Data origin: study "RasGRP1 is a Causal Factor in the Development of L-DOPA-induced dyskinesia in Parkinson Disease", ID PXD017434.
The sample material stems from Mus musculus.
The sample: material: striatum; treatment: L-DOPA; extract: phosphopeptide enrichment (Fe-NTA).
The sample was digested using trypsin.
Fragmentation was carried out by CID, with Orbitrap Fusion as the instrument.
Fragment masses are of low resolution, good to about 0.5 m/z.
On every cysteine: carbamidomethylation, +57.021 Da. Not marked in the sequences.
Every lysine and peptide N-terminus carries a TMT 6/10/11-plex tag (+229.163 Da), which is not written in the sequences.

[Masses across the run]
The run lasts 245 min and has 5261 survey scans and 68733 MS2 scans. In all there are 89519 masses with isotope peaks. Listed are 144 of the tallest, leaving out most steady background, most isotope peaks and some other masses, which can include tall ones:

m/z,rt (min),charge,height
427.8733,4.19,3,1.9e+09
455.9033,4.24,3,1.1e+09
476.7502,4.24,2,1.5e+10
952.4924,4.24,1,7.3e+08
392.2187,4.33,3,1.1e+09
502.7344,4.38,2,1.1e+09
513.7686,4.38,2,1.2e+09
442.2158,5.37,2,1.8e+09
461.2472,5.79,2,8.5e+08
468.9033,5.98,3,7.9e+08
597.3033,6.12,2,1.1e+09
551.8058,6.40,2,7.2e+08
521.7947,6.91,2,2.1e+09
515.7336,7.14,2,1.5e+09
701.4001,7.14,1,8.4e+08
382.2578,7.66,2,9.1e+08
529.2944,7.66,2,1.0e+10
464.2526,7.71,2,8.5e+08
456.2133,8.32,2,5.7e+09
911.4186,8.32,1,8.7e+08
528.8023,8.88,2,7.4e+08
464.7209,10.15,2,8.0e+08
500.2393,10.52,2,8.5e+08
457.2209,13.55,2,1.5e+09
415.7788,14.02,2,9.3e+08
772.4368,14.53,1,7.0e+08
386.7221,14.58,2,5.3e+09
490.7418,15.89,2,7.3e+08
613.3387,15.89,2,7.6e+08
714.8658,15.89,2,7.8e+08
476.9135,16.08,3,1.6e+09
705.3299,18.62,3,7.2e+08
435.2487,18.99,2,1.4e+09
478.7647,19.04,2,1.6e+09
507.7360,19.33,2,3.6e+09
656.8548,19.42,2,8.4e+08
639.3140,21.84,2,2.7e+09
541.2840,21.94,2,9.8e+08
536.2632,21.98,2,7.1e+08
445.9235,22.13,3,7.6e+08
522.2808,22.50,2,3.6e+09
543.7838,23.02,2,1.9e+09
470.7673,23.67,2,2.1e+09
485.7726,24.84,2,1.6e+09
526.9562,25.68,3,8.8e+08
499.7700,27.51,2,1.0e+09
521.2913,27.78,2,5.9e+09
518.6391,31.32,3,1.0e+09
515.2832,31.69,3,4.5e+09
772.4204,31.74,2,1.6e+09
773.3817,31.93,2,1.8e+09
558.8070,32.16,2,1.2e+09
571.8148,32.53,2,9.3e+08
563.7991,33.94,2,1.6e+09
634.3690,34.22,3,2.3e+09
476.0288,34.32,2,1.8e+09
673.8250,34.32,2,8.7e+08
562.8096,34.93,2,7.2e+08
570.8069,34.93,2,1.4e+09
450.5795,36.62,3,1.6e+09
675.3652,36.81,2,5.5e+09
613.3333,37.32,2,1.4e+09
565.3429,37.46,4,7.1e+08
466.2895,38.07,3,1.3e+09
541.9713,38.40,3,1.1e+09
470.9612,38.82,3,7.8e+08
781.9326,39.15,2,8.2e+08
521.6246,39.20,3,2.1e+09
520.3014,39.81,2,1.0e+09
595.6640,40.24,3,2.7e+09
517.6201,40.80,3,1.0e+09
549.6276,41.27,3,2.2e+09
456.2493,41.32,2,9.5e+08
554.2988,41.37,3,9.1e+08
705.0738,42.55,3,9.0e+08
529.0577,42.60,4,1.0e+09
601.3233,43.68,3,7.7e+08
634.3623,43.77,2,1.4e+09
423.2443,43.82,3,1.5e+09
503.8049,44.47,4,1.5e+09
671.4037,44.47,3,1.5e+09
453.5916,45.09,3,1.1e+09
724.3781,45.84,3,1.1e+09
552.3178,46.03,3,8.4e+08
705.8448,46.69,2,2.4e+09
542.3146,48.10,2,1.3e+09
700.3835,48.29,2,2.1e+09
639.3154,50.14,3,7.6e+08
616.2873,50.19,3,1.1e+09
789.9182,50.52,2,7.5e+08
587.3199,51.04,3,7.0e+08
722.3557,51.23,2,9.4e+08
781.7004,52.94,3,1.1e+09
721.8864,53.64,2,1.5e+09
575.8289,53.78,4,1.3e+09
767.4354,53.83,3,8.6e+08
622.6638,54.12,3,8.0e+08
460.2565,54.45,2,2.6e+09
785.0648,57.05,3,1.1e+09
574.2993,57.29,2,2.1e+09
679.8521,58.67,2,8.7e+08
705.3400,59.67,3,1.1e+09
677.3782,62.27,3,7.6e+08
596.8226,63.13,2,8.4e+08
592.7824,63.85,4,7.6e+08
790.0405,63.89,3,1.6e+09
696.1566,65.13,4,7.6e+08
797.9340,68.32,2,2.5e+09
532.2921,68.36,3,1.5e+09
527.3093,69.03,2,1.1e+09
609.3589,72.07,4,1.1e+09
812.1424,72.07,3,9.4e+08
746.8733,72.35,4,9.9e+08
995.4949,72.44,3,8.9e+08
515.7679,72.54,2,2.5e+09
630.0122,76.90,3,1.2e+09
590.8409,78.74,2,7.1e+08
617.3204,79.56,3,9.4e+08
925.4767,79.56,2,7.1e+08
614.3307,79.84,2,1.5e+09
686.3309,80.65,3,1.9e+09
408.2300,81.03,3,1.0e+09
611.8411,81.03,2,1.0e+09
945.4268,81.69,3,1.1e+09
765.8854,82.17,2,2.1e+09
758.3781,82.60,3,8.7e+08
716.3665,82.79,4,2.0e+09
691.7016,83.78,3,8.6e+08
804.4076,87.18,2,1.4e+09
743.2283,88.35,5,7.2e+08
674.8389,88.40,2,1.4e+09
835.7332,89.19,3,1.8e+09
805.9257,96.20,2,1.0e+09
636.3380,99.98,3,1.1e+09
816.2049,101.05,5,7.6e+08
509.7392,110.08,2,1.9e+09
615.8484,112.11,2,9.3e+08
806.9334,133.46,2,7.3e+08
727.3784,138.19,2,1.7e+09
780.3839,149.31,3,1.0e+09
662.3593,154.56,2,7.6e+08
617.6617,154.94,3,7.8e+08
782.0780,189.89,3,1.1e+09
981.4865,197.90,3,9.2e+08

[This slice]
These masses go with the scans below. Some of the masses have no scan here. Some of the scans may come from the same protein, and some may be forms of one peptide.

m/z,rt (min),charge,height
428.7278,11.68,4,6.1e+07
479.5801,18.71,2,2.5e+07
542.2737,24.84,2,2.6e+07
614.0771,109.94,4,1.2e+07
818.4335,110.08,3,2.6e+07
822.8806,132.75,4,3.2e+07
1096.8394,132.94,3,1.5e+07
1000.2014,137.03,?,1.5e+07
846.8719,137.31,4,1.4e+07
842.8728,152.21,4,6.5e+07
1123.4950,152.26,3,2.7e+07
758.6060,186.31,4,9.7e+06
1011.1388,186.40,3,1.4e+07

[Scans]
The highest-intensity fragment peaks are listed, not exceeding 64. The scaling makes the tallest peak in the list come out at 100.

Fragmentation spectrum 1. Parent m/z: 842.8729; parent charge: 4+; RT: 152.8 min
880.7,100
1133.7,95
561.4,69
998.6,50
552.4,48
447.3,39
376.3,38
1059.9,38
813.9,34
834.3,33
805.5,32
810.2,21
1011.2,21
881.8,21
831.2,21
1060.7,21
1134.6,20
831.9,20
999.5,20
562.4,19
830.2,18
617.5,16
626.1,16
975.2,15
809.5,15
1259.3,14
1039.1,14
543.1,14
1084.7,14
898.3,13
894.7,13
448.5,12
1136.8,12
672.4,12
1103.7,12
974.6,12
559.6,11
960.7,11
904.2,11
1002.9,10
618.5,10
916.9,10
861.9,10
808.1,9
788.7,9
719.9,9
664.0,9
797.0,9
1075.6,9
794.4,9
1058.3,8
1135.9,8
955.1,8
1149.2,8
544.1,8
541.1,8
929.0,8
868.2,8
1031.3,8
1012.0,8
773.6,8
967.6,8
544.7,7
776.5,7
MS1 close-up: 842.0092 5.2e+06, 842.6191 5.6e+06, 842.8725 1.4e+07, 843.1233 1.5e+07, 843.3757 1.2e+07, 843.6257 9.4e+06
Interpretation: MGQAGSTIS[+79.9663]NS[+79.9663]HAQPFDFPDDSQNAK (outside chance, 30%); or MGQAGS[+79.9663]TISNS[+79.9663]HAQPFDFPDDSQNAK (outside chance, 20%); or MGQAGS[+79.9663]TIS[+79.9663]NSHAQPFDFPDDSQNAK (outside chance, 15%); or MGQAGS[+79.9663]T[+79.9663]ISNSHAQPFDFPDDSQNAK (outside chance, 10%)
Too few site-determining ions to place the modification firmly.
From: Gap junction alpha-1 protein (Gja1, P23242), if the peptide is right
Fragment matches (top candidate):
880.7,100 b14++
1133.7,95 b18++
561.4,69 y3
998.6,50 ?
552.4,48 y8++
447.3,39 y2
376.3,38 y1
1059.9,38 b17++
813.9,34 ?
834.3,33 ?
805.5,32 y12++
810.2,21 ?
1011.2,21 b17-H3PO4++
881.8,21 ?
831.2,21 ?
1060.7,21 ?
1134.6,20 ?
831.9,20 ?
999.5,20 ?
562.4,19 y3 13C
830.2,18 ?
617.5,16 ?
626.1,16 y9++
975.2,15 ?
809.5,15 ?
1259.3,14 ?
1039.1,14 ?
543.1,14 ?
1084.7,14 b18-H3PO4++
898.3,13 ?
894.7,13 ?
448.5,12 ?
1136.8,12 ?
672.4,12 y4-NH3 or y16-H3PO4+++
1103.7,12 y8
974.6,12 ?
559.6,11 ?
960.7,11 ?
904.2,11 ?
1002.9,10 b16++
618.5,10 ?
916.9,10 ?
861.9,10 ?
808.1,9 ?
788.7,9 ?
719.9,9 ?
664.0,9 ?
797.0,9 ?
1075.6,9 ?
794.4,9 ?
1058.3,8 ?
1135.9,8 ?
955.1,8 ?
1149.2,8 ?
544.1,8 ?
541.1,8 ?
929.0,8 b15++
868.2,8 ?
1031.3,8 ?
1012.0,8 ?
773.6,8 ?
967.6,8 ?
544.7,7 ?
776.5,7 y5

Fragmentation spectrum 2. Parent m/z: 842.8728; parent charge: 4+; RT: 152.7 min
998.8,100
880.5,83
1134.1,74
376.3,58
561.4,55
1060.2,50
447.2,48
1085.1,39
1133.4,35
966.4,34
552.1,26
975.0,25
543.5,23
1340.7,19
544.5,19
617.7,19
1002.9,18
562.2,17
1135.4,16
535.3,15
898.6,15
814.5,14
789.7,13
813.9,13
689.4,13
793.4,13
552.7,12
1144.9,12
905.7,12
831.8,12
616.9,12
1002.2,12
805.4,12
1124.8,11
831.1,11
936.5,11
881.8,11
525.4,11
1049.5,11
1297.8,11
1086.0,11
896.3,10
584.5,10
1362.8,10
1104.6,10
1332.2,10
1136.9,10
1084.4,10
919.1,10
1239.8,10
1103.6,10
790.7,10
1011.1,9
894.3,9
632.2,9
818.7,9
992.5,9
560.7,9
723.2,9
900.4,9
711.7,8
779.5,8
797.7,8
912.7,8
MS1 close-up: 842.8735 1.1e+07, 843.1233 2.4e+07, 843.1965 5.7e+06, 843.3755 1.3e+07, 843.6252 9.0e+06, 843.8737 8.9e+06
Interpretation: MGQAGS[+79.9663]TISNS[+79.9663]HAQPFDFPDDSQNAK (outside chance, 25%); or MGQAGS[+79.9663]T[+79.9663]ISNSHAQPFDFPDDSQNAK (outside chance, 20%); or MGQAGS[+79.9663]TIS[+79.9663]NSHAQPFDFPDDSQNAK (outside chance, 15%); or MGQAGST[+79.9663]ISNS[+79.9663]HAQPFDFPDDSQNAK (outside chance, 10%)
Too few site-determining ions to place the modification firmly.
From: Gap junction alpha-1 protein (Gja1, P23242), if the peptide is right
Fragment matches (top candidate):
998.8,100 ?
880.5,83 b14++
1134.1,74 ?
376.3,58 y1
561.4,55 y3
1060.2,50 b17++
447.2,48 y2
1085.1,39 ?
1133.4,35 b18++ or b19-H3PO4++
966.4,34 ?
552.1,26 ?
975.0,25 ?
543.5,23 ?
1340.7,19 b22++
544.5,19 ?
617.7,19 ?
1002.9,18 ?
562.2,17 y3 13C
1135.4,16 ?
535.3,15 ?
898.6,15 ?
814.5,14 ?
789.7,13 ?
813.9,13 ?
689.4,13 y4
793.4,13 ?
552.7,12 ?
1144.9,12 ?
905.7,12 ?
831.8,12 ?
616.9,12 ?
1002.2,12 ?
805.4,12 y12++
1124.8,11 ?
831.1,11 ?
936.5,11 ?
881.8,11 ?
525.4,11 ?
1049.5,11 ?
1297.8,11 ?
1086.0,11 ?
896.3,10 ?
584.5,10 ?
1362.8,10 ?
1104.6,10 ?
1332.2,10 ?
1136.9,10 ?
1084.4,10 ?
919.1,10 ?
1239.8,10 b20++
1103.6,10 y8
790.7,10 ?
1011.1,9 b17-H3PO4++
894.3,9 ?
632.2,9 ?
818.7,9 precursor-H3PO4++++
992.5,9 ?
560.7,9 ?
723.2,9 ?
900.4,9 ?
711.7,8 ?
779.5,8 ?
797.7,8 ?
912.7,8 ?

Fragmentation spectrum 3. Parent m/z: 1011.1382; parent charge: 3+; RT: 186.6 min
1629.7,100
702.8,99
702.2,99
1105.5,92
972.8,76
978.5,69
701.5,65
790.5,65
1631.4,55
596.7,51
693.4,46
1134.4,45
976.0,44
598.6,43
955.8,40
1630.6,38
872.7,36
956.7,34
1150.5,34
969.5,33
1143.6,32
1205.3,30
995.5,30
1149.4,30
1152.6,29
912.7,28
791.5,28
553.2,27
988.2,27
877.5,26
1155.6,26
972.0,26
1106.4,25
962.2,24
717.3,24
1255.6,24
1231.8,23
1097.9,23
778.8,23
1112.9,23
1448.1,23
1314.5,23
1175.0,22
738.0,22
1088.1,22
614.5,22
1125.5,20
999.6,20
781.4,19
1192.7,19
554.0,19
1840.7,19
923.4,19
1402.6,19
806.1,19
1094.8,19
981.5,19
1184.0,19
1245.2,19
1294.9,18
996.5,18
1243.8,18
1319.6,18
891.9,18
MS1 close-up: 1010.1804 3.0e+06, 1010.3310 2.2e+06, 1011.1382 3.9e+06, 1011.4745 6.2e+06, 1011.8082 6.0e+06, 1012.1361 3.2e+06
Interpretation: YAYFN[+0.9840]GCSS[+79.9663]PTAPLSPMSPPGYK (favoured, 75%)
From: Gap junction alpha-1 protein (Gja1, P23242), if the peptide is right
Fragment matches:
1629.7,100 b12
702.8,99 ?
702.2,99 y11++
1105.5,92 y8
972.8,76 ?
978.5,69 precursor-H3PO4+++
701.5,65 ?
790.5,65 y5
1631.4,55 ?
596.7,51 ?
693.4,46 y4
1134.4,45 ?
976.0,44 ?
598.6,43 ?
955.8,40 ?
1630.6,38 b12 13C
872.7,36 ?
956.7,34 ?
1150.5,34 ?
969.5,33 ?
1143.6,32 ?
1205.3,30 ?
995.5,30 ?
1149.4,30 ?
1152.6,29 ?
912.7,28 ?
791.5,28 y5 13C
553.2,27 ?
988.2,27 ?
877.5,26 y6
1155.6,26 ?
972.0,26 ?
1106.4,25 y8 13C
962.2,24 ?
717.3,24 ?
1255.6,24 ?
1231.8,23 ?
1097.9,23 ?
778.8,23 ?
1112.9,23 ?
1448.1,23 ?
1314.5,23 ?
1175.0,22 ?
738.0,22 ?
1088.1,22 ?
614.5,22 ?
1125.5,20 ?
999.6,20 ?
781.4,19 ?
1192.7,19 y9
554.0,19 ?
1840.7,19 ?
923.4,19 ?
1402.6,19 y11
806.1,19 ?
1094.8,19 ?
981.5,19 ?
1184.0,19 ?
1245.2,19 ?
1294.9,18 ?
996.5,18 ?
1243.8,18 ?
1319.6,18 b22-H2O++
891.9,18 ?

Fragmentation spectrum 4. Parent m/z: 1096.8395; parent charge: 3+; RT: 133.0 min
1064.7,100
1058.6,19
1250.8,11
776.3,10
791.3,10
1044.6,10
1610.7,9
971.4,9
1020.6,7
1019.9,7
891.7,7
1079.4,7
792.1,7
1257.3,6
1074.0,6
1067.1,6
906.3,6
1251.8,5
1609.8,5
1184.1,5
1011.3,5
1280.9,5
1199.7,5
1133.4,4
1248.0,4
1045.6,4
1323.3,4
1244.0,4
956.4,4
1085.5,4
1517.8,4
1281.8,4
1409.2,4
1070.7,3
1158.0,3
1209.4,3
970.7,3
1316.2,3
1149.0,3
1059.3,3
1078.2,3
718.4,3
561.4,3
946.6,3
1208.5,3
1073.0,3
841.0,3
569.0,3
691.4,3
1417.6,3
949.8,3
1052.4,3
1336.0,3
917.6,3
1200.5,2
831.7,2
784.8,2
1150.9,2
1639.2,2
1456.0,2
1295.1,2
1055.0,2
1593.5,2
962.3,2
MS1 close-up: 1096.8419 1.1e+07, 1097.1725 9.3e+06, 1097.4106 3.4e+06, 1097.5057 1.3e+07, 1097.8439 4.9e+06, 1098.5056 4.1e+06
Interpretation: MGQAGS[+79.9663]TISNSHAQPFDFPDDSQNAK (uncertain, 45%); or MGQAGSTIS[+79.9663]NSHAQPFDFPDDSQNAK (outside chance, 20%); or MGQAGST[+79.9663]ISNSHAQPFDFPDDSQNAK (outside chance, 15%); or MGQAGSTISNS[+79.9663]HAQPFDFPDDSQNAK (outside chance, 5%)
Too few site-determining ions to place the modification firmly.
From: Gap junction alpha-1 protein (Gja1, P23242)
Fragment matches (top candidate):
1064.7,100 ?
1058.6,19 ?
1250.8,11 y9
776.3,10 b13++ or y5
791.3,10 b14-H3PO4++
1044.6,10 b9-H3PO4 or b18-H3PO4++
1610.7,9 ?
971.4,9 b17-H3PO4++ or y25-NH3+++
1020.6,7 ?
1019.9,7 ?
891.7,7 ?
1079.4,7 ?
792.1,7 ?
1257.3,6 b21++
1074.0,6 ?
1067.1,6 ?
906.3,6 ?
1251.8,5 ?
1609.8,5 y12
1184.1,5 ?
1011.3,5 ?
1280.9,5 ?
1199.7,5 b20++
1133.4,4 ?
1248.0,4 ?
1045.6,4 ?
1323.3,4 y23-H3PO4++
1244.0,4 ?
956.4,4 ?
1085.5,4 ?
1517.8,4 ?
1281.8,4 ?
1409.2,4 ?
1070.7,3 ?
1158.0,3 ?
1209.4,3 ?
970.7,3 ?
1316.2,3 ?
1149.0,3 ?
1059.3,3 ?
1078.2,3 ?
718.4,3 ?
561.4,3 y3
946.6,3 ?
1208.5,3 ?
1073.0,3 ?
841.0,3 ?
569.0,3 ?
691.4,3 ?
1417.6,3 ?
949.8,3 ?
1052.4,3 ?
1336.0,3 ?
917.6,3 ?
1200.5,2 ?
831.7,2 ?
784.8,2 ?
1150.9,2 b20-H3PO4++
1639.2,2 ?
1456.0,2 ?
1295.1,2 ?
1055.0,2 ?
1593.5,2 ?
962.3,2 ?

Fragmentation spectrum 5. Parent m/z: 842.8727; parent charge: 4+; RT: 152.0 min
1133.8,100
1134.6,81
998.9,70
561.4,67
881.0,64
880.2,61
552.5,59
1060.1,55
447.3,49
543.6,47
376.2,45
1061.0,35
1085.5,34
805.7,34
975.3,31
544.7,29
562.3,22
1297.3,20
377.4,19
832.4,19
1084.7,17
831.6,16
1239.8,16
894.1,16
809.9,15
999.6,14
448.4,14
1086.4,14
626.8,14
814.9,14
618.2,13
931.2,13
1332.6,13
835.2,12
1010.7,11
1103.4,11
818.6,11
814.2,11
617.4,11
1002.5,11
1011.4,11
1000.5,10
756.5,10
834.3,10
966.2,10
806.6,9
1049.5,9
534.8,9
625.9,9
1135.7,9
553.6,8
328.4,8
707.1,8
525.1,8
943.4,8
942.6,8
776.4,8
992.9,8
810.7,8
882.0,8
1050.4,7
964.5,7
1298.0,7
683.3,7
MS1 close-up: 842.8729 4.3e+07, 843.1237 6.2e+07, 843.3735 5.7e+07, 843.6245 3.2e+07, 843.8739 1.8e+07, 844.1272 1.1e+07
Interpretation: MGQAGSTIS[+79.9663]NS[+79.9663]HAQPFDFPDDSQNAK (outside chance, 20%); or MGQAGS[+79.9663]TISNS[+79.9663]HAQPFDFPDDSQNAK (outside chance, 20%); or MGQAGS[+79.9663]TIS[+79.9663]NSHAQPFDFPDDSQNAK (outside chance, 20%); or MGQAGS[+79.9663]T[+79.9663]ISNSHAQPFDFPDDSQNAK (outside chance, 10%)
Too few site-determining ions to place the modification firmly.
From: Gap junction alpha-1 protein (Gja1, P23242), if the peptide is right
Fragment matches (top candidate):
1133.8,100 b18++
1134.6,81 ?
998.9,70 ?
561.4,67 y3
881.0,64 ?
880.2,61 b14++ or b15-H3PO4++
552.5,59 y8++
1060.1,55 b17++
447.3,49 y2
543.6,47 ?
376.2,45 y1
1061.0,35 ?
1085.5,34 ?
805.7,34 y12++
975.3,31 b8
544.7,29 ?
562.3,22 y3 13C
1297.3,20 b21++
377.4,19 ?
832.4,19 ?
1084.7,17 b18-H3PO4++
831.6,16 b14-H3PO4++
1239.8,16 b20++
894.1,16 ?
809.9,15 ?
999.6,14 ?
448.4,14 y2 13C
1086.4,14 ?
626.8,14 ?
814.9,14 ?
618.2,13 ?
931.2,13 ?
1332.6,13 ?
835.2,12 ?
1010.7,11 ?
1103.4,11 y8
818.6,11 precursor-H3PO4++++
814.2,11 ?
617.4,11 b4
1002.5,11 b16++
1011.4,11 ?
1000.5,10 ?
756.5,10 ?
834.3,10 ?
966.2,10 ?
806.6,9 ?
1049.5,9 ?
534.8,9 ?
625.9,9 y9++
1135.7,9 ?
553.6,8 ?
328.4,8 ?
707.1,8 ?
525.1,8 ?
943.4,8 ?
942.6,8 ?
776.4,8 y5
992.9,8 ?
810.7,8 ?
882.0,8 ?
1050.4,7 ?
964.5,7 y15-H2O++
1298.0,7 ?
683.3,7 y10++

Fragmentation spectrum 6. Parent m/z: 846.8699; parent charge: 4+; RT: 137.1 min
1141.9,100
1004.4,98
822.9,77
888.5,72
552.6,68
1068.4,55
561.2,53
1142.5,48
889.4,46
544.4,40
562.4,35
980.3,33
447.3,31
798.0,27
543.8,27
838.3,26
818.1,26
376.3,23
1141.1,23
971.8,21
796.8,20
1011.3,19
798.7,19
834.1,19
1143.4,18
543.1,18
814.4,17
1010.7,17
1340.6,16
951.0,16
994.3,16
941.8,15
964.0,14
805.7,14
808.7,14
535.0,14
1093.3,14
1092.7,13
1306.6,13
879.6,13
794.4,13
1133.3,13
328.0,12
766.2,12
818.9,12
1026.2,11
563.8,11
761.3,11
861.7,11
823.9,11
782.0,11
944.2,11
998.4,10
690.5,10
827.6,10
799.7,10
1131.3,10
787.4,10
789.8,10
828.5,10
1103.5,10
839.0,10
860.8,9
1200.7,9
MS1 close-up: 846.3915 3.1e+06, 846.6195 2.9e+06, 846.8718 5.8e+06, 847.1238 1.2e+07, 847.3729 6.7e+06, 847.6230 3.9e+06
Interpretation: M[+15.9949]GQAGSTIS[+79.9663]NS[+79.9663]HAQPFDFPDDSQNAK (outside chance, 20%); or M[+15.9949]GQAGS[+79.9663]TISNS[+79.9663]HAQPFDFPDDSQNAK (outside chance, 20%); or M[+15.9949]GQAGS[+79.9663]TIS[+79.9663]NSHAQPFDFPDDSQNAK (outside chance, 20%); or M[+15.9949]GQAGST[+79.9663]ISNS[+79.9663]HAQPFDFPDDSQNAK (outside chance, 10%)
Too few site-determining ions to place the modification firmly.
From: Gap junction alpha-1 protein (Gja1, P23242), if the peptide is right
Fragment matches (top candidate):
1141.9,100 b18++
1004.4,98 ?
822.9,77 ?
888.5,72 b14++
552.6,68 y8++
1068.4,55 b17++
561.2,53 y3
1142.5,48 ?
889.4,46 ?
544.4,40 b3-H2O or y3-NH3
562.4,35 ?
980.3,33 ?
447.3,31 y2
798.0,27 ?
543.8,27 ?
838.3,26 ?
818.1,26 ?
376.3,23 y1
1141.1,23 b19-H3PO4++
971.8,21 ?
796.8,20 ?
1011.3,19 ?
798.7,19 ?
834.1,19 ?
1143.4,18 ?
543.1,18 ?
814.4,17 ?
1010.7,17 b16++
1340.6,16 ?
951.0,16 ?
994.3,16 ?
941.8,15 ?
964.0,14 ?
805.7,14 ?
808.7,14 ?
535.0,14 ?
1093.3,14 ?
1092.7,13 b18-H3PO4++
1306.6,13 ?
879.6,13 ?
794.4,13 ?
1133.3,13 ?
328.0,12 ?
766.2,12 ?
818.9,12 ?
1026.2,11 ?
563.8,11 ?
761.3,11 ?
861.7,11 ?
823.9,11 ?
782.0,11 ?
944.2,11 ?
998.4,10 ?
690.5,10 b5
827.6,10 ?
799.7,10 ?
1131.3,10 ?
787.4,10 ?
789.8,10 ?
828.5,10 ?
1103.5,10 y8
839.0,10 ?
860.8,9 ?
1200.7,9 ?

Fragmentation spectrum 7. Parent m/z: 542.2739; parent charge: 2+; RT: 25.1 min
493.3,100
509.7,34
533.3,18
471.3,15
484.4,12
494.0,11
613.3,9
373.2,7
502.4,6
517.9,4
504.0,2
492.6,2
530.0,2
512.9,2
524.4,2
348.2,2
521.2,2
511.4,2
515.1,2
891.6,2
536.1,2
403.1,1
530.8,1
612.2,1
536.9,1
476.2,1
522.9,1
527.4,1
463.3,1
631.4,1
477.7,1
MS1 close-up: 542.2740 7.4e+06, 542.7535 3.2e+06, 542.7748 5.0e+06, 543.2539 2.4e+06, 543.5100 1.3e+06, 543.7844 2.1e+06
Interpretation: unknown

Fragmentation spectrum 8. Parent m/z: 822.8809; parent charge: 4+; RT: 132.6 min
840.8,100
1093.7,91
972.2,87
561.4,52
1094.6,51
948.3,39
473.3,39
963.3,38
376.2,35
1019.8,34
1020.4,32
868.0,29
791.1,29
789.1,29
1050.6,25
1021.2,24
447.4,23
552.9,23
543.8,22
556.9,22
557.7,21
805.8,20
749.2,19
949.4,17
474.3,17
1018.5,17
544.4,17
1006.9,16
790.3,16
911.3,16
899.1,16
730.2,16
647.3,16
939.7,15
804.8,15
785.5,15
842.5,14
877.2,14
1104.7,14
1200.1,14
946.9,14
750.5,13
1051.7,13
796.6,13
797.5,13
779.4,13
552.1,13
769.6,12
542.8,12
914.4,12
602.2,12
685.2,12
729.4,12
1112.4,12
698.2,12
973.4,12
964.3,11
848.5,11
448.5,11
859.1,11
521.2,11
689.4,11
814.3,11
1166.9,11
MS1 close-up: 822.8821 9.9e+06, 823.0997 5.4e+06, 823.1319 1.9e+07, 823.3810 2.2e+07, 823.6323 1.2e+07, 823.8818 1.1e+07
Interpretation: MGQAGS[+79.9663]TISNSHAQPFDFPDDSQNAK (outside chance, 30%); or MGQAGSTISNS[+79.9663]HAQPFDFPDDSQNAK (outside chance, 20%); or MGQAGSTIS[+79.9663]NSHAQPFDFPDDSQNAK (outside chance, 20%); or MGQAGST[+79.9663]ISNSHAQPFDFPDDSQNAK (outside chance, 15%)
Too few site-determining ions to place the modification firmly.
From: Gap junction alpha-1 protein (Gja1, P23242)
Fragment matches (top candidate):
840.8,100 b14++
1093.7,91 b18++
972.2,87 ?
561.4,52 y3
1094.6,51 ?
948.3,39 ?
473.3,39 ?
963.3,38 ?
376.2,35 y1
1019.8,34 b17++
1020.4,32 ?
868.0,29 ?
791.1,29 ?
789.1,29 ?
1050.6,25 ?
1021.2,24 ?
447.4,23 y2
552.9,23 ?
543.8,22 ?
556.9,22 ?
557.7,21 ?
805.8,20 ?
749.2,19 ?
949.4,17 ?
474.3,17 ?
1018.5,17 ?
544.4,17 ?
1006.9,16 ?
790.3,16 ?
911.3,16 ?
899.1,16 ?
730.2,16 ?
647.3,16 ?
939.7,15 ?
804.8,15 ?
785.5,15 ?
842.5,14 ?
877.2,14 ?
1104.7,14 ?
1200.1,14 ?
946.9,14 ?
750.5,13 ?
1051.7,13 ?
796.6,13 ?
797.5,13 ?
779.4,13 ?
552.1,13 ?
769.6,12 ?
542.8,12 ?
914.4,12 ?
602.2,12 ?
685.2,12 ?
729.4,12 ?
1112.4,12 ?
698.2,12 ?
973.4,12 ?
964.3,11 ?
848.5,11 ?
448.5,11 ?
859.1,11 ?
521.2,11 ?
689.4,11 y4
814.3,11 ?
1166.9,11 ?

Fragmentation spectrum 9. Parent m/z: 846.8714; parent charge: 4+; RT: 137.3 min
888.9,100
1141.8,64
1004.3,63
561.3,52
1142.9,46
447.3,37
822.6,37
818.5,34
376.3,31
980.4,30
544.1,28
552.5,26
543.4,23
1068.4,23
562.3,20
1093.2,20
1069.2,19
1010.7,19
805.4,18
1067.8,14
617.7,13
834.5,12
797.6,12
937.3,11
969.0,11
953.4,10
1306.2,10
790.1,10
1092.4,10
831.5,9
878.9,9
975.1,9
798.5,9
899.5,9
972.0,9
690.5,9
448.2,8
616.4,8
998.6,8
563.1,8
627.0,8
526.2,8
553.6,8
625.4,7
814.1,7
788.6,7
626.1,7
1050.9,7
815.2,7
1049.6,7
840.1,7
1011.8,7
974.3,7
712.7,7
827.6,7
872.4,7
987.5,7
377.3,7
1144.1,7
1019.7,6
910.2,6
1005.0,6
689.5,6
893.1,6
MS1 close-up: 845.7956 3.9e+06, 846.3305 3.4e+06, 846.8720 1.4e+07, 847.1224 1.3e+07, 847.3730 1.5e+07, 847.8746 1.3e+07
Interpretation: M[+15.9949]GQAGSTIS[+79.9663]NS[+79.9663]HAQPFDFPDDSQNAK (outside chance, 25%); or M[+15.9949]GQAGS[+79.9663]TISNS[+79.9663]HAQPFDFPDDSQNAK (outside chance, 20%); or M[+15.9949]GQAGS[+79.9663]TIS[+79.9663]NSHAQPFDFPDDSQNAK (outside chance, 20%); or M[+15.9949]GQAGST[+79.9663]ISNS[+79.9663]HAQPFDFPDDSQNAK (outside chance, 10%)
Too few site-determining ions to place the modification firmly.
From: Gap junction alpha-1 protein (Gja1, P23242), if the peptide is right
Fragment matches (top candidate):
888.9,100 ?
1141.8,64 b18++
1004.3,63 ?
561.3,52 y3
1142.9,46 ?
447.3,37 y2
822.6,37 precursor-H3PO4++++
818.5,34 ?
376.3,31 y1
980.4,30 ?
544.1,28 ?
552.5,26 y8++
543.4,23 ?
1068.4,23 b17++
562.3,20 ?
1093.2,20 ?
1069.2,19 ?
1010.7,19 b16++
805.4,18 y12++
1067.8,14 ?
617.7,13 ?
834.5,12 ?
797.6,12 ?
937.3,11 b15++
969.0,11 ?
953.4,10 ?
1306.2,10 ?
790.1,10 ?
1092.4,10 b18-H3PO4++
831.5,9 ?
878.9,9 ?
975.1,9 ?
798.5,9 ?
899.5,9 ?
972.0,9 ?
690.5,9 b5
448.2,8 y2 13C
616.4,8 ?
998.6,8 ?
563.1,8 ?
627.0,8 ?
526.2,8 ?
553.6,8 ?
625.4,7 ?
814.1,7 ?
788.6,7 ?
626.1,7 ?
1050.9,7 ?
815.2,7 ?
1049.6,7 ?
840.1,7 ?
1011.8,7 ?
974.3,7 ?
712.7,7 ?
827.6,7 ?
872.4,7 ?
987.5,7 ?
377.3,7 ?
1144.1,7 ?
1019.7,6 ?
910.2,6 ?
1005.0,6 ?
689.5,6 y4
893.1,6 ?

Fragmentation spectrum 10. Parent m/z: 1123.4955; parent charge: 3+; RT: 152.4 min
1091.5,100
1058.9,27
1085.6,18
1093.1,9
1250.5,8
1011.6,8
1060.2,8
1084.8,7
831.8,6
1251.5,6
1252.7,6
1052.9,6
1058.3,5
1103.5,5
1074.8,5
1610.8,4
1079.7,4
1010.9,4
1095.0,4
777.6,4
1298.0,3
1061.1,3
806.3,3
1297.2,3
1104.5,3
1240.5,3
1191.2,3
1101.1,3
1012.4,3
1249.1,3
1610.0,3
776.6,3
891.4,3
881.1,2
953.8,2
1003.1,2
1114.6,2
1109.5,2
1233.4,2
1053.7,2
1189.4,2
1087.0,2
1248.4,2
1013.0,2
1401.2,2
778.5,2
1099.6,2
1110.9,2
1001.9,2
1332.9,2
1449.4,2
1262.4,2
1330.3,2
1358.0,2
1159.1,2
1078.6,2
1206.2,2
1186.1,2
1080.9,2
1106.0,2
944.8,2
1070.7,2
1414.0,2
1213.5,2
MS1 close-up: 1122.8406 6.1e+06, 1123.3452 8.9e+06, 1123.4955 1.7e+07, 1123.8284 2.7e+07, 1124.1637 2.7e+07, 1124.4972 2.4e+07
Interpretation: MGQAGS[+79.9663]TISNS[+79.9663]HAQPFDFPDDSQNAK (outside chance, 15%); or MGQAGS[+79.9663]TIS[+79.9663]NSHAQPFDFPDDSQNAK (outside chance, 15%); or MGQAGSTIS[+79.9663]NS[+79.9663]HAQPFDFPDDSQNAK (outside chance, 10%); or MGQAGST[+79.9663]ISNS[+79.9663]HAQPFDFPDDSQNAK (outside chance, 10%)
Too few site-determining ions to place the modification firmly.
From: Gap junction alpha-1 protein (Gja1, P23242), if the peptide is right
Fragment matches (top candidate):
1091.5,100 ?
1058.9,27 ?
1085.6,18 y8-H2O
1093.1,9 ?
1250.5,8 y9
1011.6,8 ?
1060.2,8 ?
1084.8,7 ?
831.8,6 ?
1251.5,6 y9 13C
1252.7,6 ?
1052.9,6 ?
1058.3,5 ?
1103.5,5 y8
1074.8,5 ?
1610.8,4 ?
1079.7,4 ?
1010.9,4 b17-H3PO4++
1095.0,4 ?
777.6,4 ?
1298.0,3 ?
1061.1,3 ?
806.3,3 ?
1297.2,3 b21++
1104.5,3 y8 13C
1240.5,3 ?
1191.2,3 ?
1101.1,3 ?
1012.4,3 ?
1249.1,3 ?
1610.0,3 ?
776.6,3 y5
891.4,3 y6
881.1,2 ?
953.8,2 ?
1003.1,2 ?
1114.6,2 ?
1109.5,2 ?
1233.4,2 ?
1053.7,2 ?
1189.4,2 ?
1087.0,2 ?
1248.4,2 ?
1013.0,2 ?
1401.2,2 ?
778.5,2 ?
1099.6,2 ?
1110.9,2 ?
1001.9,2 ?
1332.9,2 ?
1449.4,2 ?
1262.4,2 ?
1330.3,2 ?
1358.0,2 ?
1159.1,2 ?
1078.6,2 ?
1206.2,2 ?
1186.1,2 ?
1080.9,2 ?
1106.0,2 ?
944.8,2 ?
1070.7,2 ?
1414.0,2 ?
1213.5,2 ?

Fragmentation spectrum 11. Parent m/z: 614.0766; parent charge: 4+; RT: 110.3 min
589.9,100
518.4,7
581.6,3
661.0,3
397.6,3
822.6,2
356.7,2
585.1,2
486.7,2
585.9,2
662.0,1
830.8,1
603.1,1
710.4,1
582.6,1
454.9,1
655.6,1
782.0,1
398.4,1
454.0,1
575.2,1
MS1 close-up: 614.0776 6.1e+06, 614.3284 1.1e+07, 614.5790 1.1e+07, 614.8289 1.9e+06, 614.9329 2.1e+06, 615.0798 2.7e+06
Interpretation: VAAGHELQPLAIVDQRPS[+79.9663]SR (uncertain, 45%); or VAAGHELQPLAIVDQRPSS[+79.9663]R (uncertain, 45%)
Too few site-determining ions to place the modification firmly.
From: Gap junction alpha-1 protein (Gja1, P23242)
Fragment matches (top candidate):
589.9,100 precursor-H3PO4++++
518.4,7 b8++
581.6,3 ?
661.0,3 y12-H3PO4++
397.6,3 ?
822.6,2 b14++
356.7,2 y6-H3PO4++
585.1,2 ?
486.7,2 ?
585.9,2 ?
662.0,1 ?
830.8,1 ?
603.1,1 ?
710.4,1 ?
582.6,1 ?
454.9,1 ?
655.6,1 ?
782.0,1 ?
398.4,1 ?
454.0,1 ?
575.2,1 ?

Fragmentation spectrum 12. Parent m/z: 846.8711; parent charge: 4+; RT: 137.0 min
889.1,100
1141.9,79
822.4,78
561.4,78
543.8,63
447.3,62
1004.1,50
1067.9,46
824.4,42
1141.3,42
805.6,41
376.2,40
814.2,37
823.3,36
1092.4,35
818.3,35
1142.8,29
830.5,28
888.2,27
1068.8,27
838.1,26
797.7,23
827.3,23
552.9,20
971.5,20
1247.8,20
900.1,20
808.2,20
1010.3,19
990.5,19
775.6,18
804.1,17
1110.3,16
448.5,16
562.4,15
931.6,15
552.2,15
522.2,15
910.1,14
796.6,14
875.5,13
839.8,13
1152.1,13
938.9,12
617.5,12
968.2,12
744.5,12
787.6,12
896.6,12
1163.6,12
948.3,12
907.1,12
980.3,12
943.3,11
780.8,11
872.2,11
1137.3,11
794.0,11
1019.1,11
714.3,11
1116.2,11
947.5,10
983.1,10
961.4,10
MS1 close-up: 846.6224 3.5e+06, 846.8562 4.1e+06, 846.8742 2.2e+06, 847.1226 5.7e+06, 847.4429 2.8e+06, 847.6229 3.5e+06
Interpretation: M[+15.9949]GQAGS[+79.9663]TISNS[+79.9663]HAQPFDFPDDSQNAK (outside chance, 20%); or M[+15.9949]GQAGS[+79.9663]TIS[+79.9663]NSHAQPFDFPDDSQNAK (outside chance, 20%); or M[+15.9949]GQAGSTIS[+79.9663]NS[+79.9663]HAQPFDFPDDSQNAK (outside chance, 15%); or M[+15.9949]GQAGST[+79.9663]ISNS[+79.9663]HAQPFDFPDDSQNAK (outside chance, 10%)
Too few site-determining ions to place the modification firmly.
From: Gap junction alpha-1 protein (Gja1, P23242), if the peptide is right
Fragment matches (top candidate):
889.1,100 ?
1141.9,79 b18++
822.4,78 precursor-H3PO4++++
561.4,78 y3
543.8,63 ?
447.3,62 y2
1004.1,50 ?
1067.9,46 b17++
824.4,42 b13++
1141.3,42 ?
805.6,41 y12++
376.2,40 y1
814.2,37 ?
823.3,36 ?
1092.4,35 b18-H3PO4++
818.3,35 ?
1142.8,29 ?
830.5,28 ?
888.2,27 b15-H3PO4++ or b14++
1068.8,27 ?
838.1,26 ?
797.7,23 ?
827.3,23 ?
552.9,20 ?
971.5,20 ?
1247.8,20 b20++
900.1,20 ?
808.2,20 ?
1010.3,19 b16++
990.5,19 ?
775.6,18 b13-H3PO4++
804.1,17 ?
1110.3,16 ?
448.5,16 ?
562.4,15 ?
931.6,15 ?
552.2,15 ?
522.2,15 ?
910.1,14 ?
796.6,14 ?
875.5,13 ?
839.8,13 ?
1152.1,13 ?
938.9,12 ?
617.5,12 ?
968.2,12 ?
744.5,12 ?
787.6,12 ?
896.6,12 ?
1163.6,12 ?
948.3,12 ?
907.1,12 ?
980.3,12 ?
943.3,11 ?
780.8,11 ?
872.2,11 ?
1137.3,11 ?
794.0,11 ?
1019.1,11 b17-H3PO4++
714.3,11 ?
1116.2,11 ?
947.5,10 ?
983.1,10 ?
961.4,10 b16-H3PO4++

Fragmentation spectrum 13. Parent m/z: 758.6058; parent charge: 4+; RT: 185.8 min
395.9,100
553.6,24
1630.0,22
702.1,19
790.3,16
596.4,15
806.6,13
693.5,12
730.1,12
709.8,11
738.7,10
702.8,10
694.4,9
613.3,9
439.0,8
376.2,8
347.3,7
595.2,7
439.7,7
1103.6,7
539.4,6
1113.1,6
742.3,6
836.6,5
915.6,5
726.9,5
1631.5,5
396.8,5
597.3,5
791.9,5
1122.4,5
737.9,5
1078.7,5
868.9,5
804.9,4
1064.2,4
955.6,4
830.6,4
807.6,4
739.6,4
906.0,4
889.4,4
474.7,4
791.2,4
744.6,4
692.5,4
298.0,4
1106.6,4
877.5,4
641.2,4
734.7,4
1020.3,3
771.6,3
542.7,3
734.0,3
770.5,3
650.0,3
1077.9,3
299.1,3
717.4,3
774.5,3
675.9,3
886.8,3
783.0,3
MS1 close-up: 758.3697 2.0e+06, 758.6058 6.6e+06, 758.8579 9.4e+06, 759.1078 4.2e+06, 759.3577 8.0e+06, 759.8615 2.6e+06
Interpretation: YAYFN[+0.9840]GCSS[+79.9663]PTAPLSPMSPPGYK (probable, 90%)
From: Gap junction alpha-1 protein (Gja1, P23242)
Fragment matches:
395.9,100 y5++
553.6,24 y8++
1630.0,22 ?
702.1,19 y11++
790.3,16 y5
596.4,15 y3
806.6,13 b12-H2O++
693.5,12 y4
730.1,12 ?
709.8,11 ?
738.7,10 ?
702.8,10 ?
694.4,9 ?
613.3,9 ?
439.0,8 ?
376.2,8 y1
347.3,7 y4++
595.2,7 ?
439.7,7 ?
1103.6,7 ?
539.4,6 y2
1113.1,6 ?
742.3,6 ?
836.6,5 y14++
915.6,5 ?
726.9,5 ?
1631.5,5 ?
396.8,5 ?
597.3,5 y3 13C
791.9,5 ?
1122.4,5 ?
737.9,5 ?
1078.7,5 ?
868.9,5 ?
804.9,4 ?
1064.2,4 ?
955.6,4 ?
830.6,4 ?
807.6,4 ?
739.6,4 ?
906.0,4 ?
889.4,4 b5
474.7,4 ?
791.2,4 y5 13C
744.6,4 ?
692.5,4 ?
298.0,4 ?
1106.6,4 b7
877.5,4 y6
641.2,4 ?
734.7,4 ?
1020.3,3 ?
771.6,3 ?
542.7,3 ?
734.0,3 ?
770.5,3 ?
650.0,3 ?
1077.9,3 ?
299.1,3 ?
717.4,3 ?
774.5,3 b4
675.9,3 ?
886.8,3 ?
783.0,3 ?

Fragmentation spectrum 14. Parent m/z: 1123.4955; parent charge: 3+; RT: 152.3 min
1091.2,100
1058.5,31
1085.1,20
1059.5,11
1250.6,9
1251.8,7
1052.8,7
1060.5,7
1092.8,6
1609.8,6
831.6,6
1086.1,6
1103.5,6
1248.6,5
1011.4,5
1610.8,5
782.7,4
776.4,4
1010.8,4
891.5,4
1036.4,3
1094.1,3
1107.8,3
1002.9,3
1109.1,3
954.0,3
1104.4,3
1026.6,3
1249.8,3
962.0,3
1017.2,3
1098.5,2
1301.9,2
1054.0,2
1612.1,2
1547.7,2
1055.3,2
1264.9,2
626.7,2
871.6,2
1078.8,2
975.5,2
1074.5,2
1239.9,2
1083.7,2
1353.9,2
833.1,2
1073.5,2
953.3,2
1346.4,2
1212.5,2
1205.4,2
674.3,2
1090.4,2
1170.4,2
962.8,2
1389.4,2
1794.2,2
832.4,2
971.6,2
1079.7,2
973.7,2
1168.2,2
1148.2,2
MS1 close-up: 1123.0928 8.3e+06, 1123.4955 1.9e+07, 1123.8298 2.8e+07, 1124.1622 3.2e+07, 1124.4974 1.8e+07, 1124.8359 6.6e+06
Interpretation: MGQAGSTIS[+79.9663]NS[+79.9663]HAQPFDFPDDSQNAK (outside chance, 35%); or MGQAGS[+79.9663]TIS[+79.9663]NSHAQPFDFPDDSQNAK (outside chance, 25%); or MGQAGS[+79.9663]TISNS[+79.9663]HAQPFDFPDDSQNAK (outside chance, 10%); or MGQAGST[+79.9663]IS[+79.9663]NSHAQPFDFPDDSQNAK (outside chance, 10%)
Too few site-determining ions to place the modification firmly.
From: Gap junction alpha-1 protein (Gja1, P23242), if the peptide is right
Fragment matches (top candidate):
1091.2,100 precursor-H3PO4+++
1058.5,31 ?
1085.1,20 ?
1059.5,11 ?
1250.6,9 y9
1251.8,7 y9 13C
1052.8,7 ?
1060.5,7 ?
1092.8,6 ?
1609.8,6 y12
831.6,6 b14-H3PO4++
1086.1,6 ?
1103.5,6 y8
1248.6,5 ?
1011.4,5 b17-H3PO4++
1610.8,5 y12 13C
782.7,4 ?
776.4,4 y5
1010.8,4 ?
891.5,4 y6
1036.4,3 ?
1094.1,3 ?
1107.8,3 ?
1002.9,3 ?
1109.1,3 ?
954.0,3 ?
1104.4,3 y8 13C
1026.6,3 ?
1249.8,3 ?
962.0,3 ?
1017.2,3 ?
1098.5,2 ?
1301.9,2 ?
1054.0,2 ?
1612.1,2 ?
1547.7,2 ?
1055.3,2 ?
1264.9,2 ?
626.7,2 ?
871.6,2 ?
1078.8,2 ?
975.5,2 b8
1074.5,2 ?
1239.9,2 ?
1083.7,2 ?
1353.9,2 ?
833.1,2 ?
1073.5,2 ?
953.3,2 ?
1346.4,2 ?
1212.5,2 ?
1205.4,2 ?
674.3,2 b5
1090.4,2 ?
1170.4,2 ?
962.8,2 ?
1389.4,2 ?
1794.2,2 ?
832.4,2 ?
971.6,2 ?
1079.7,2 ?
973.7,2 ?
1168.2,2 ?
1148.2,2 ?

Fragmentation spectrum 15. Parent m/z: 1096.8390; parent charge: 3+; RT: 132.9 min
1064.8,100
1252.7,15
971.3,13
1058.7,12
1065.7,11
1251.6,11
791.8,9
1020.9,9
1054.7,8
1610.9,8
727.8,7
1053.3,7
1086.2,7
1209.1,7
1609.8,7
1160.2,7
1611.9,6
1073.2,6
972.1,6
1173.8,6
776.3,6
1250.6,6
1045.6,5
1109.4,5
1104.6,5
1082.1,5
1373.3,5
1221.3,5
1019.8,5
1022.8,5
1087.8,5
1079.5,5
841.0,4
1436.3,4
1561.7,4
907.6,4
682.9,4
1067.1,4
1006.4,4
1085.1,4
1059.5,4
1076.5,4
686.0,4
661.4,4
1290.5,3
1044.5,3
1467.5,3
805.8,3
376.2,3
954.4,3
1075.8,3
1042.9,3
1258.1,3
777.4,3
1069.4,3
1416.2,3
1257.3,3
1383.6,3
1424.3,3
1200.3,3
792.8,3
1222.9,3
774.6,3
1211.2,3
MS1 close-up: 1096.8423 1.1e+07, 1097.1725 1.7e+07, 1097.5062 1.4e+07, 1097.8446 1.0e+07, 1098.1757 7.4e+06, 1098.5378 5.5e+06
Interpretation: MGQAGS[+79.9663]TISNSHAQPFDFPDDSQNAK (outside chance, 35%); or MGQAGST[+79.9663]ISNSHAQPFDFPDDSQNAK (outside chance, 20%); or MGQAGSTISNS[+79.9663]HAQPFDFPDDSQNAK (outside chance, 20%); or MGQAGSTIS[+79.9663]NSHAQPFDFPDDSQNAK (outside chance, 15%)
Too few site-determining ions to place the modification firmly.
From: Gap junction alpha-1 protein (Gja1, P23242)
Fragment matches (top candidate):
1064.8,100 ?
1252.7,15 ?
971.3,13 ?
1058.7,12 ?
1065.7,11 ?
1251.6,11 b22-H3PO4++
791.8,9 b14-H3PO4++
1020.9,9 ?
1054.7,8 ?
1610.9,8 y12 13C
727.8,7 ?
1053.3,7 ?
1086.2,7 ?
1209.1,7 ?
1609.8,7 y12
1160.2,7 ?
1611.9,6 ?
1073.2,6 ?
972.1,6 ?
1173.8,6 ?
776.3,6 ?
1250.6,6 y9
1045.6,5 ?
1109.4,5 ?
1104.6,5 ?
1082.1,5 ?
1373.3,5 ?
1221.3,5 ?
1019.8,5 ?
1022.8,5 ?
1087.8,5 ?
1079.5,5 ?
841.0,4 ?
1436.3,4 y24++
1561.7,4 ?
907.6,4 ?
682.9,4 ?
1067.1,4 ?
1006.4,4 y7
1085.1,4 ?
1059.5,4 ?
1076.5,4 ?
686.0,4 ?
661.4,4 ?
1290.5,3 ?
1044.5,3 ?
1467.5,3 ?
805.8,3 ?
376.2,3 y1
954.4,3 ?
1075.8,3 ?
1042.9,3 ?
1258.1,3 ?
777.4,3 ?
1069.4,3 ?
1416.2,3 ?
1257.3,3 b21++
1383.6,3 ?
1424.3,3 ?
1200.3,3 ?
792.8,3 ?
1222.9,3 ?
774.6,3 ?
1211.2,3 ?

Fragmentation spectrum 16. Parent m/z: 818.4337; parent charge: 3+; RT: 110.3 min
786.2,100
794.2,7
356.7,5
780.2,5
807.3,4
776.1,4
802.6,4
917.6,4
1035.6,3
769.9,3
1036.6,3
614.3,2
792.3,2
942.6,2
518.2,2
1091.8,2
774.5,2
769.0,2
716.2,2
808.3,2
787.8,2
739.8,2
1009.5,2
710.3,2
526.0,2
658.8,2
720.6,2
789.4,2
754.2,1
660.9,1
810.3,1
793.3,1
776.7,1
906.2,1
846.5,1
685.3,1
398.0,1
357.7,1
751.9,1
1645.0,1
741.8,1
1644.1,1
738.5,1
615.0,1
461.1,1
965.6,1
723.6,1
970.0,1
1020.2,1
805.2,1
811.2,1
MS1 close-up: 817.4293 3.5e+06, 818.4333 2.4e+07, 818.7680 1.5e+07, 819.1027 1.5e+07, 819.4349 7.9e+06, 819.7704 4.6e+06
Interpretation: VAAGHELQPLAIVDQRPSS[+79.9663]R (uncertain, 45%); or VAAGHELQPLAIVDQRPS[+79.9663]SR (uncertain, 45%)
Too few site-determining ions to place the modification firmly.
From: Gap junction alpha-1 protein (Gja1, P23242)
Fragment matches (top candidate):
786.2,100 precursor-H3PO4+++
794.2,7 b6
356.7,5 y6-H3PO4++
780.2,5 ?
807.3,4 ?
776.1,4 ?
802.6,4 ?
917.6,4 ?
1035.6,3 b8
769.9,3 ?
1036.6,3 ?
614.3,2 b10-H2O++
792.3,2 y6-H2O
942.6,2 ?
518.2,2 b8++
1091.8,2 ?
774.5,2 ?
769.0,2 ?
716.2,2 ?
808.3,2 ?
787.8,2 ?
739.8,2 ?
1009.5,2 ?
710.3,2 ?
526.0,2 ?
658.8,2 ?
720.6,2 ?
789.4,2 ?
754.2,1 ?
660.9,1 ?
810.3,1 ?
793.3,1 y6-H2O 13C
776.7,1 ?
906.2,1 ?
846.5,1 ?
685.3,1 ?
398.0,1 ?
357.7,1 ?
751.9,1 ?
1645.0,1 ?
741.8,1 ?
1644.1,1 ?
738.5,1 ?
615.0,1 ?
461.1,1 ?
965.6,1 ?
723.6,1 ?
970.0,1 ?
1020.2,1 ?
805.2,1 ?
811.2,1 ?

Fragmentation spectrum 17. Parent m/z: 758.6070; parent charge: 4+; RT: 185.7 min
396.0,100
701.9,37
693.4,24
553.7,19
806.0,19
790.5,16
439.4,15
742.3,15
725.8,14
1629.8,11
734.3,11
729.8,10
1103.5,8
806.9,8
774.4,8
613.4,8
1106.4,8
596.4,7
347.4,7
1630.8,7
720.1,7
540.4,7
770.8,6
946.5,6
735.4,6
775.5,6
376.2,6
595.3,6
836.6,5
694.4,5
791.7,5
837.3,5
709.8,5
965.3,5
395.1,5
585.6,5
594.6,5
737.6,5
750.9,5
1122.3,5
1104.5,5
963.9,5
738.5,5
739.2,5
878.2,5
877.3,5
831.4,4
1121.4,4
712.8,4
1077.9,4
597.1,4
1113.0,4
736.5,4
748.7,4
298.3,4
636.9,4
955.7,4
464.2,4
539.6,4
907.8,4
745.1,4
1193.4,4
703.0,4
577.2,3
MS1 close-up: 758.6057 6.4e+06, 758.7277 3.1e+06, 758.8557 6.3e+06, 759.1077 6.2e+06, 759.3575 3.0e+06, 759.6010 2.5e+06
The same precursor as scan 13 and at about the same time. A modification may sit on another residue here, which would move the fragments between the two sites. The peaks in common include that scan's b4, b7, y1, y3, y4, y4++, y5 and y5++.
Interpretation: YAYFN[+0.9840]GCSSPTAPLS[+79.9663]PMSPPGYK (probable, 90%)
From: Gap junction alpha-1 protein (Gja1, P23242)
Fragment matches:
396.0,100 y5++
701.9,37 ?
693.4,24 y4
553.7,19 y8++ or b7++
806.0,19 ?
790.5,16 y5
439.4,15 y6++
742.3,15 y11++
725.8,14 ?
1629.8,11 b13-NH3
734.3,11 precursor-H3PO4++++
729.8,10 ?
1103.5,8 ?
806.9,8 ?
774.4,8 b4
613.4,8 ?
1106.4,8 b7
596.4,7 y3
347.4,7 y4++
1630.8,7 b13-NH3 13C
720.1,7 ?
540.4,7 ?
770.8,6 ?
946.5,6 b6
735.4,6 ?
775.5,6 ?
376.2,6 y1
595.3,6 ?
836.6,5 ?
694.4,5 y4 13C
791.7,5 y5 13C
837.3,5 ?
709.8,5 ?
965.3,5 ?
395.1,5 ?
585.6,5 ?
594.6,5 ?
737.6,5 ?
750.9,5 ?
1122.3,5 ?
1104.5,5 ?
963.9,5 ?
738.5,5 ?
739.2,5 ?
878.2,5 ?
877.3,5 ?
831.4,4 ?
1121.4,4 ?
712.8,4 ?
1077.9,4 b17++
597.1,4 ?
1113.0,4 ?
736.5,4 ?
748.7,4 ?
298.3,4 ?
636.9,4 y9++
955.7,4 ?
464.2,4 b2
539.6,4 ?
907.8,4 ?
745.1,4 ?
1193.4,4 b8
703.0,4 ?
577.2,3 ?

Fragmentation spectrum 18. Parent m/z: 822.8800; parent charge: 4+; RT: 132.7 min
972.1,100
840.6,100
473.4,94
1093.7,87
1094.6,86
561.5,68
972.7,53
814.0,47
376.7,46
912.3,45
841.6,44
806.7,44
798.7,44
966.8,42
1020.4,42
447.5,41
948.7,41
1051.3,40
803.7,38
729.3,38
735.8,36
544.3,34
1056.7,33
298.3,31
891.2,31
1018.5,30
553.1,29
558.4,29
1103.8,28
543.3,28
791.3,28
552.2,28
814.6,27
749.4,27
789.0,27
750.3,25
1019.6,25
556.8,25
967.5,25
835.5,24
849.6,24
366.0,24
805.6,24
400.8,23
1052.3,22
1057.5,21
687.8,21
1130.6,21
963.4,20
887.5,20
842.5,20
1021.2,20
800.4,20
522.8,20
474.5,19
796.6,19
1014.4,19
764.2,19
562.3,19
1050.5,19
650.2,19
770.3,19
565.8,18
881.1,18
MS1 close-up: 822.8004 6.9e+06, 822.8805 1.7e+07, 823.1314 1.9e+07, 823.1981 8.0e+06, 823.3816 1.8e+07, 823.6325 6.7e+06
Interpretation: MGQAGS[+79.9663]TISNSHAQPFDFPDDSQNAK (uncertain, 45%); or MGQAGST[+79.9663]ISNSHAQPFDFPDDSQNAK (outside chance, 20%); or MGQAGSTIS[+79.9663]NSHAQPFDFPDDSQNAK (outside chance, 15%); or MGQAGSTISNS[+79.9663]HAQPFDFPDDSQNAK (outside chance, 10%)
Too few site-determining ions to place the modification firmly.
From: Gap junction alpha-1 protein (Gja1, P23242)
Fragment matches (top candidate):
972.1,100 ?
840.6,100 b14++
473.4,94 ?
1093.7,87 b18++
1094.6,86 ?
561.5,68 y3
972.7,53 ?
814.0,47 ?
376.7,46 ?
912.3,45 ?
841.6,44 ?
806.7,44 ?
798.7,44 precursor-H3PO4++++
966.8,42 ?
1020.4,42 b17++
447.5,41 y2
948.7,41 ?
1051.3,40 ?
803.7,38 ?
729.3,38 ?
735.8,36 ?
544.3,34 ?
1056.7,33 ?
298.3,31 ?
891.2,31 ?
1018.5,30 ?
553.1,29 ?
558.4,29 ?
1103.8,28 y8
543.3,28 ?
791.3,28 ?
552.2,28 ?
814.6,27 ?
749.4,27 ?
789.0,27 ?
750.3,25 ?
1019.6,25 ?
556.8,25 ?
967.5,25 ?
835.5,24 ?
849.6,24 ?
366.0,24 ?
805.6,24 y12++
400.8,23 ?
1052.3,22 ?
1057.5,21 ?
687.8,21 ?
1130.6,21 ?
963.4,20 ?
887.5,20 ?
842.5,20 ?
1021.2,20 ?
800.4,20 ?
522.8,20 ?
474.5,19 ?
796.6,19 ?
1014.4,19 ?
764.2,19 ?
562.3,19 y3 13C
1050.5,19 ?
650.2,19 ?
770.3,19 ?
565.8,18 ?
881.1,18 ?

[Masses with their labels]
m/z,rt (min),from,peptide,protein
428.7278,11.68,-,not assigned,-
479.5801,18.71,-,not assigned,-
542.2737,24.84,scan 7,not assigned,-
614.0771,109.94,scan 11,VAAGHELQPLAIVDQRPS[+79.9663]SR (site uncertain),Gja1
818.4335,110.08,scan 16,VAAGHELQPLAIVDQRPSS[+79.9663]R (site uncertain),Gja1
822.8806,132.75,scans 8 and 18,MGQAGS[+79.9663]TISNSHAQPFDFPDDSQNAK (site uncertain),Gja1
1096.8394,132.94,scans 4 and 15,MGQAGS[+79.9663]TISNSHAQPFDFPDDSQNAK (site uncertain),Gja1
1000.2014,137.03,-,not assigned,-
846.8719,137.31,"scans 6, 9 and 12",M[+15.9949]GQAGSTIS[+79.9663]NS[+79.9663]HAQPFDFPDDSQNAK (only a guess),"Gja1, if the peptide is right"
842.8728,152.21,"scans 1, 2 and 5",MGQAGSTIS[+79.9663]NS[+79.9663]HAQPFDFPDDSQNAK (only a guess),"Gja1, if the peptide is right"
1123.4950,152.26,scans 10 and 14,MGQAGSTIS[+79.9663]NS[+79.9663]HAQPFDFPDDSQNAK (only a guess),"Gja1, if the peptide is right"
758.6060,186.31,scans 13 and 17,YAYFN[+0.9840]GCSS[+79.9663]PTAPLSPMSPPGYK,Gja1
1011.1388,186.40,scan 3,YAYFN[+0.9840]GCSS[+79.9663]PTAPLSPMSPPGYK (uncertain),"Gja1, if the peptide is right"

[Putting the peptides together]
- Scans 4, 8, 11, 13, 15, 16, 17 and 18: 3 peptides of Gap junction alpha-1 protein (Gja1, P23242). These scans cover residues 265-287, 320-345 and 347-366 of its 382 residues. Scans 1, 2, 3, 5, 6, 9, 10, 12 and 14 may belong here too.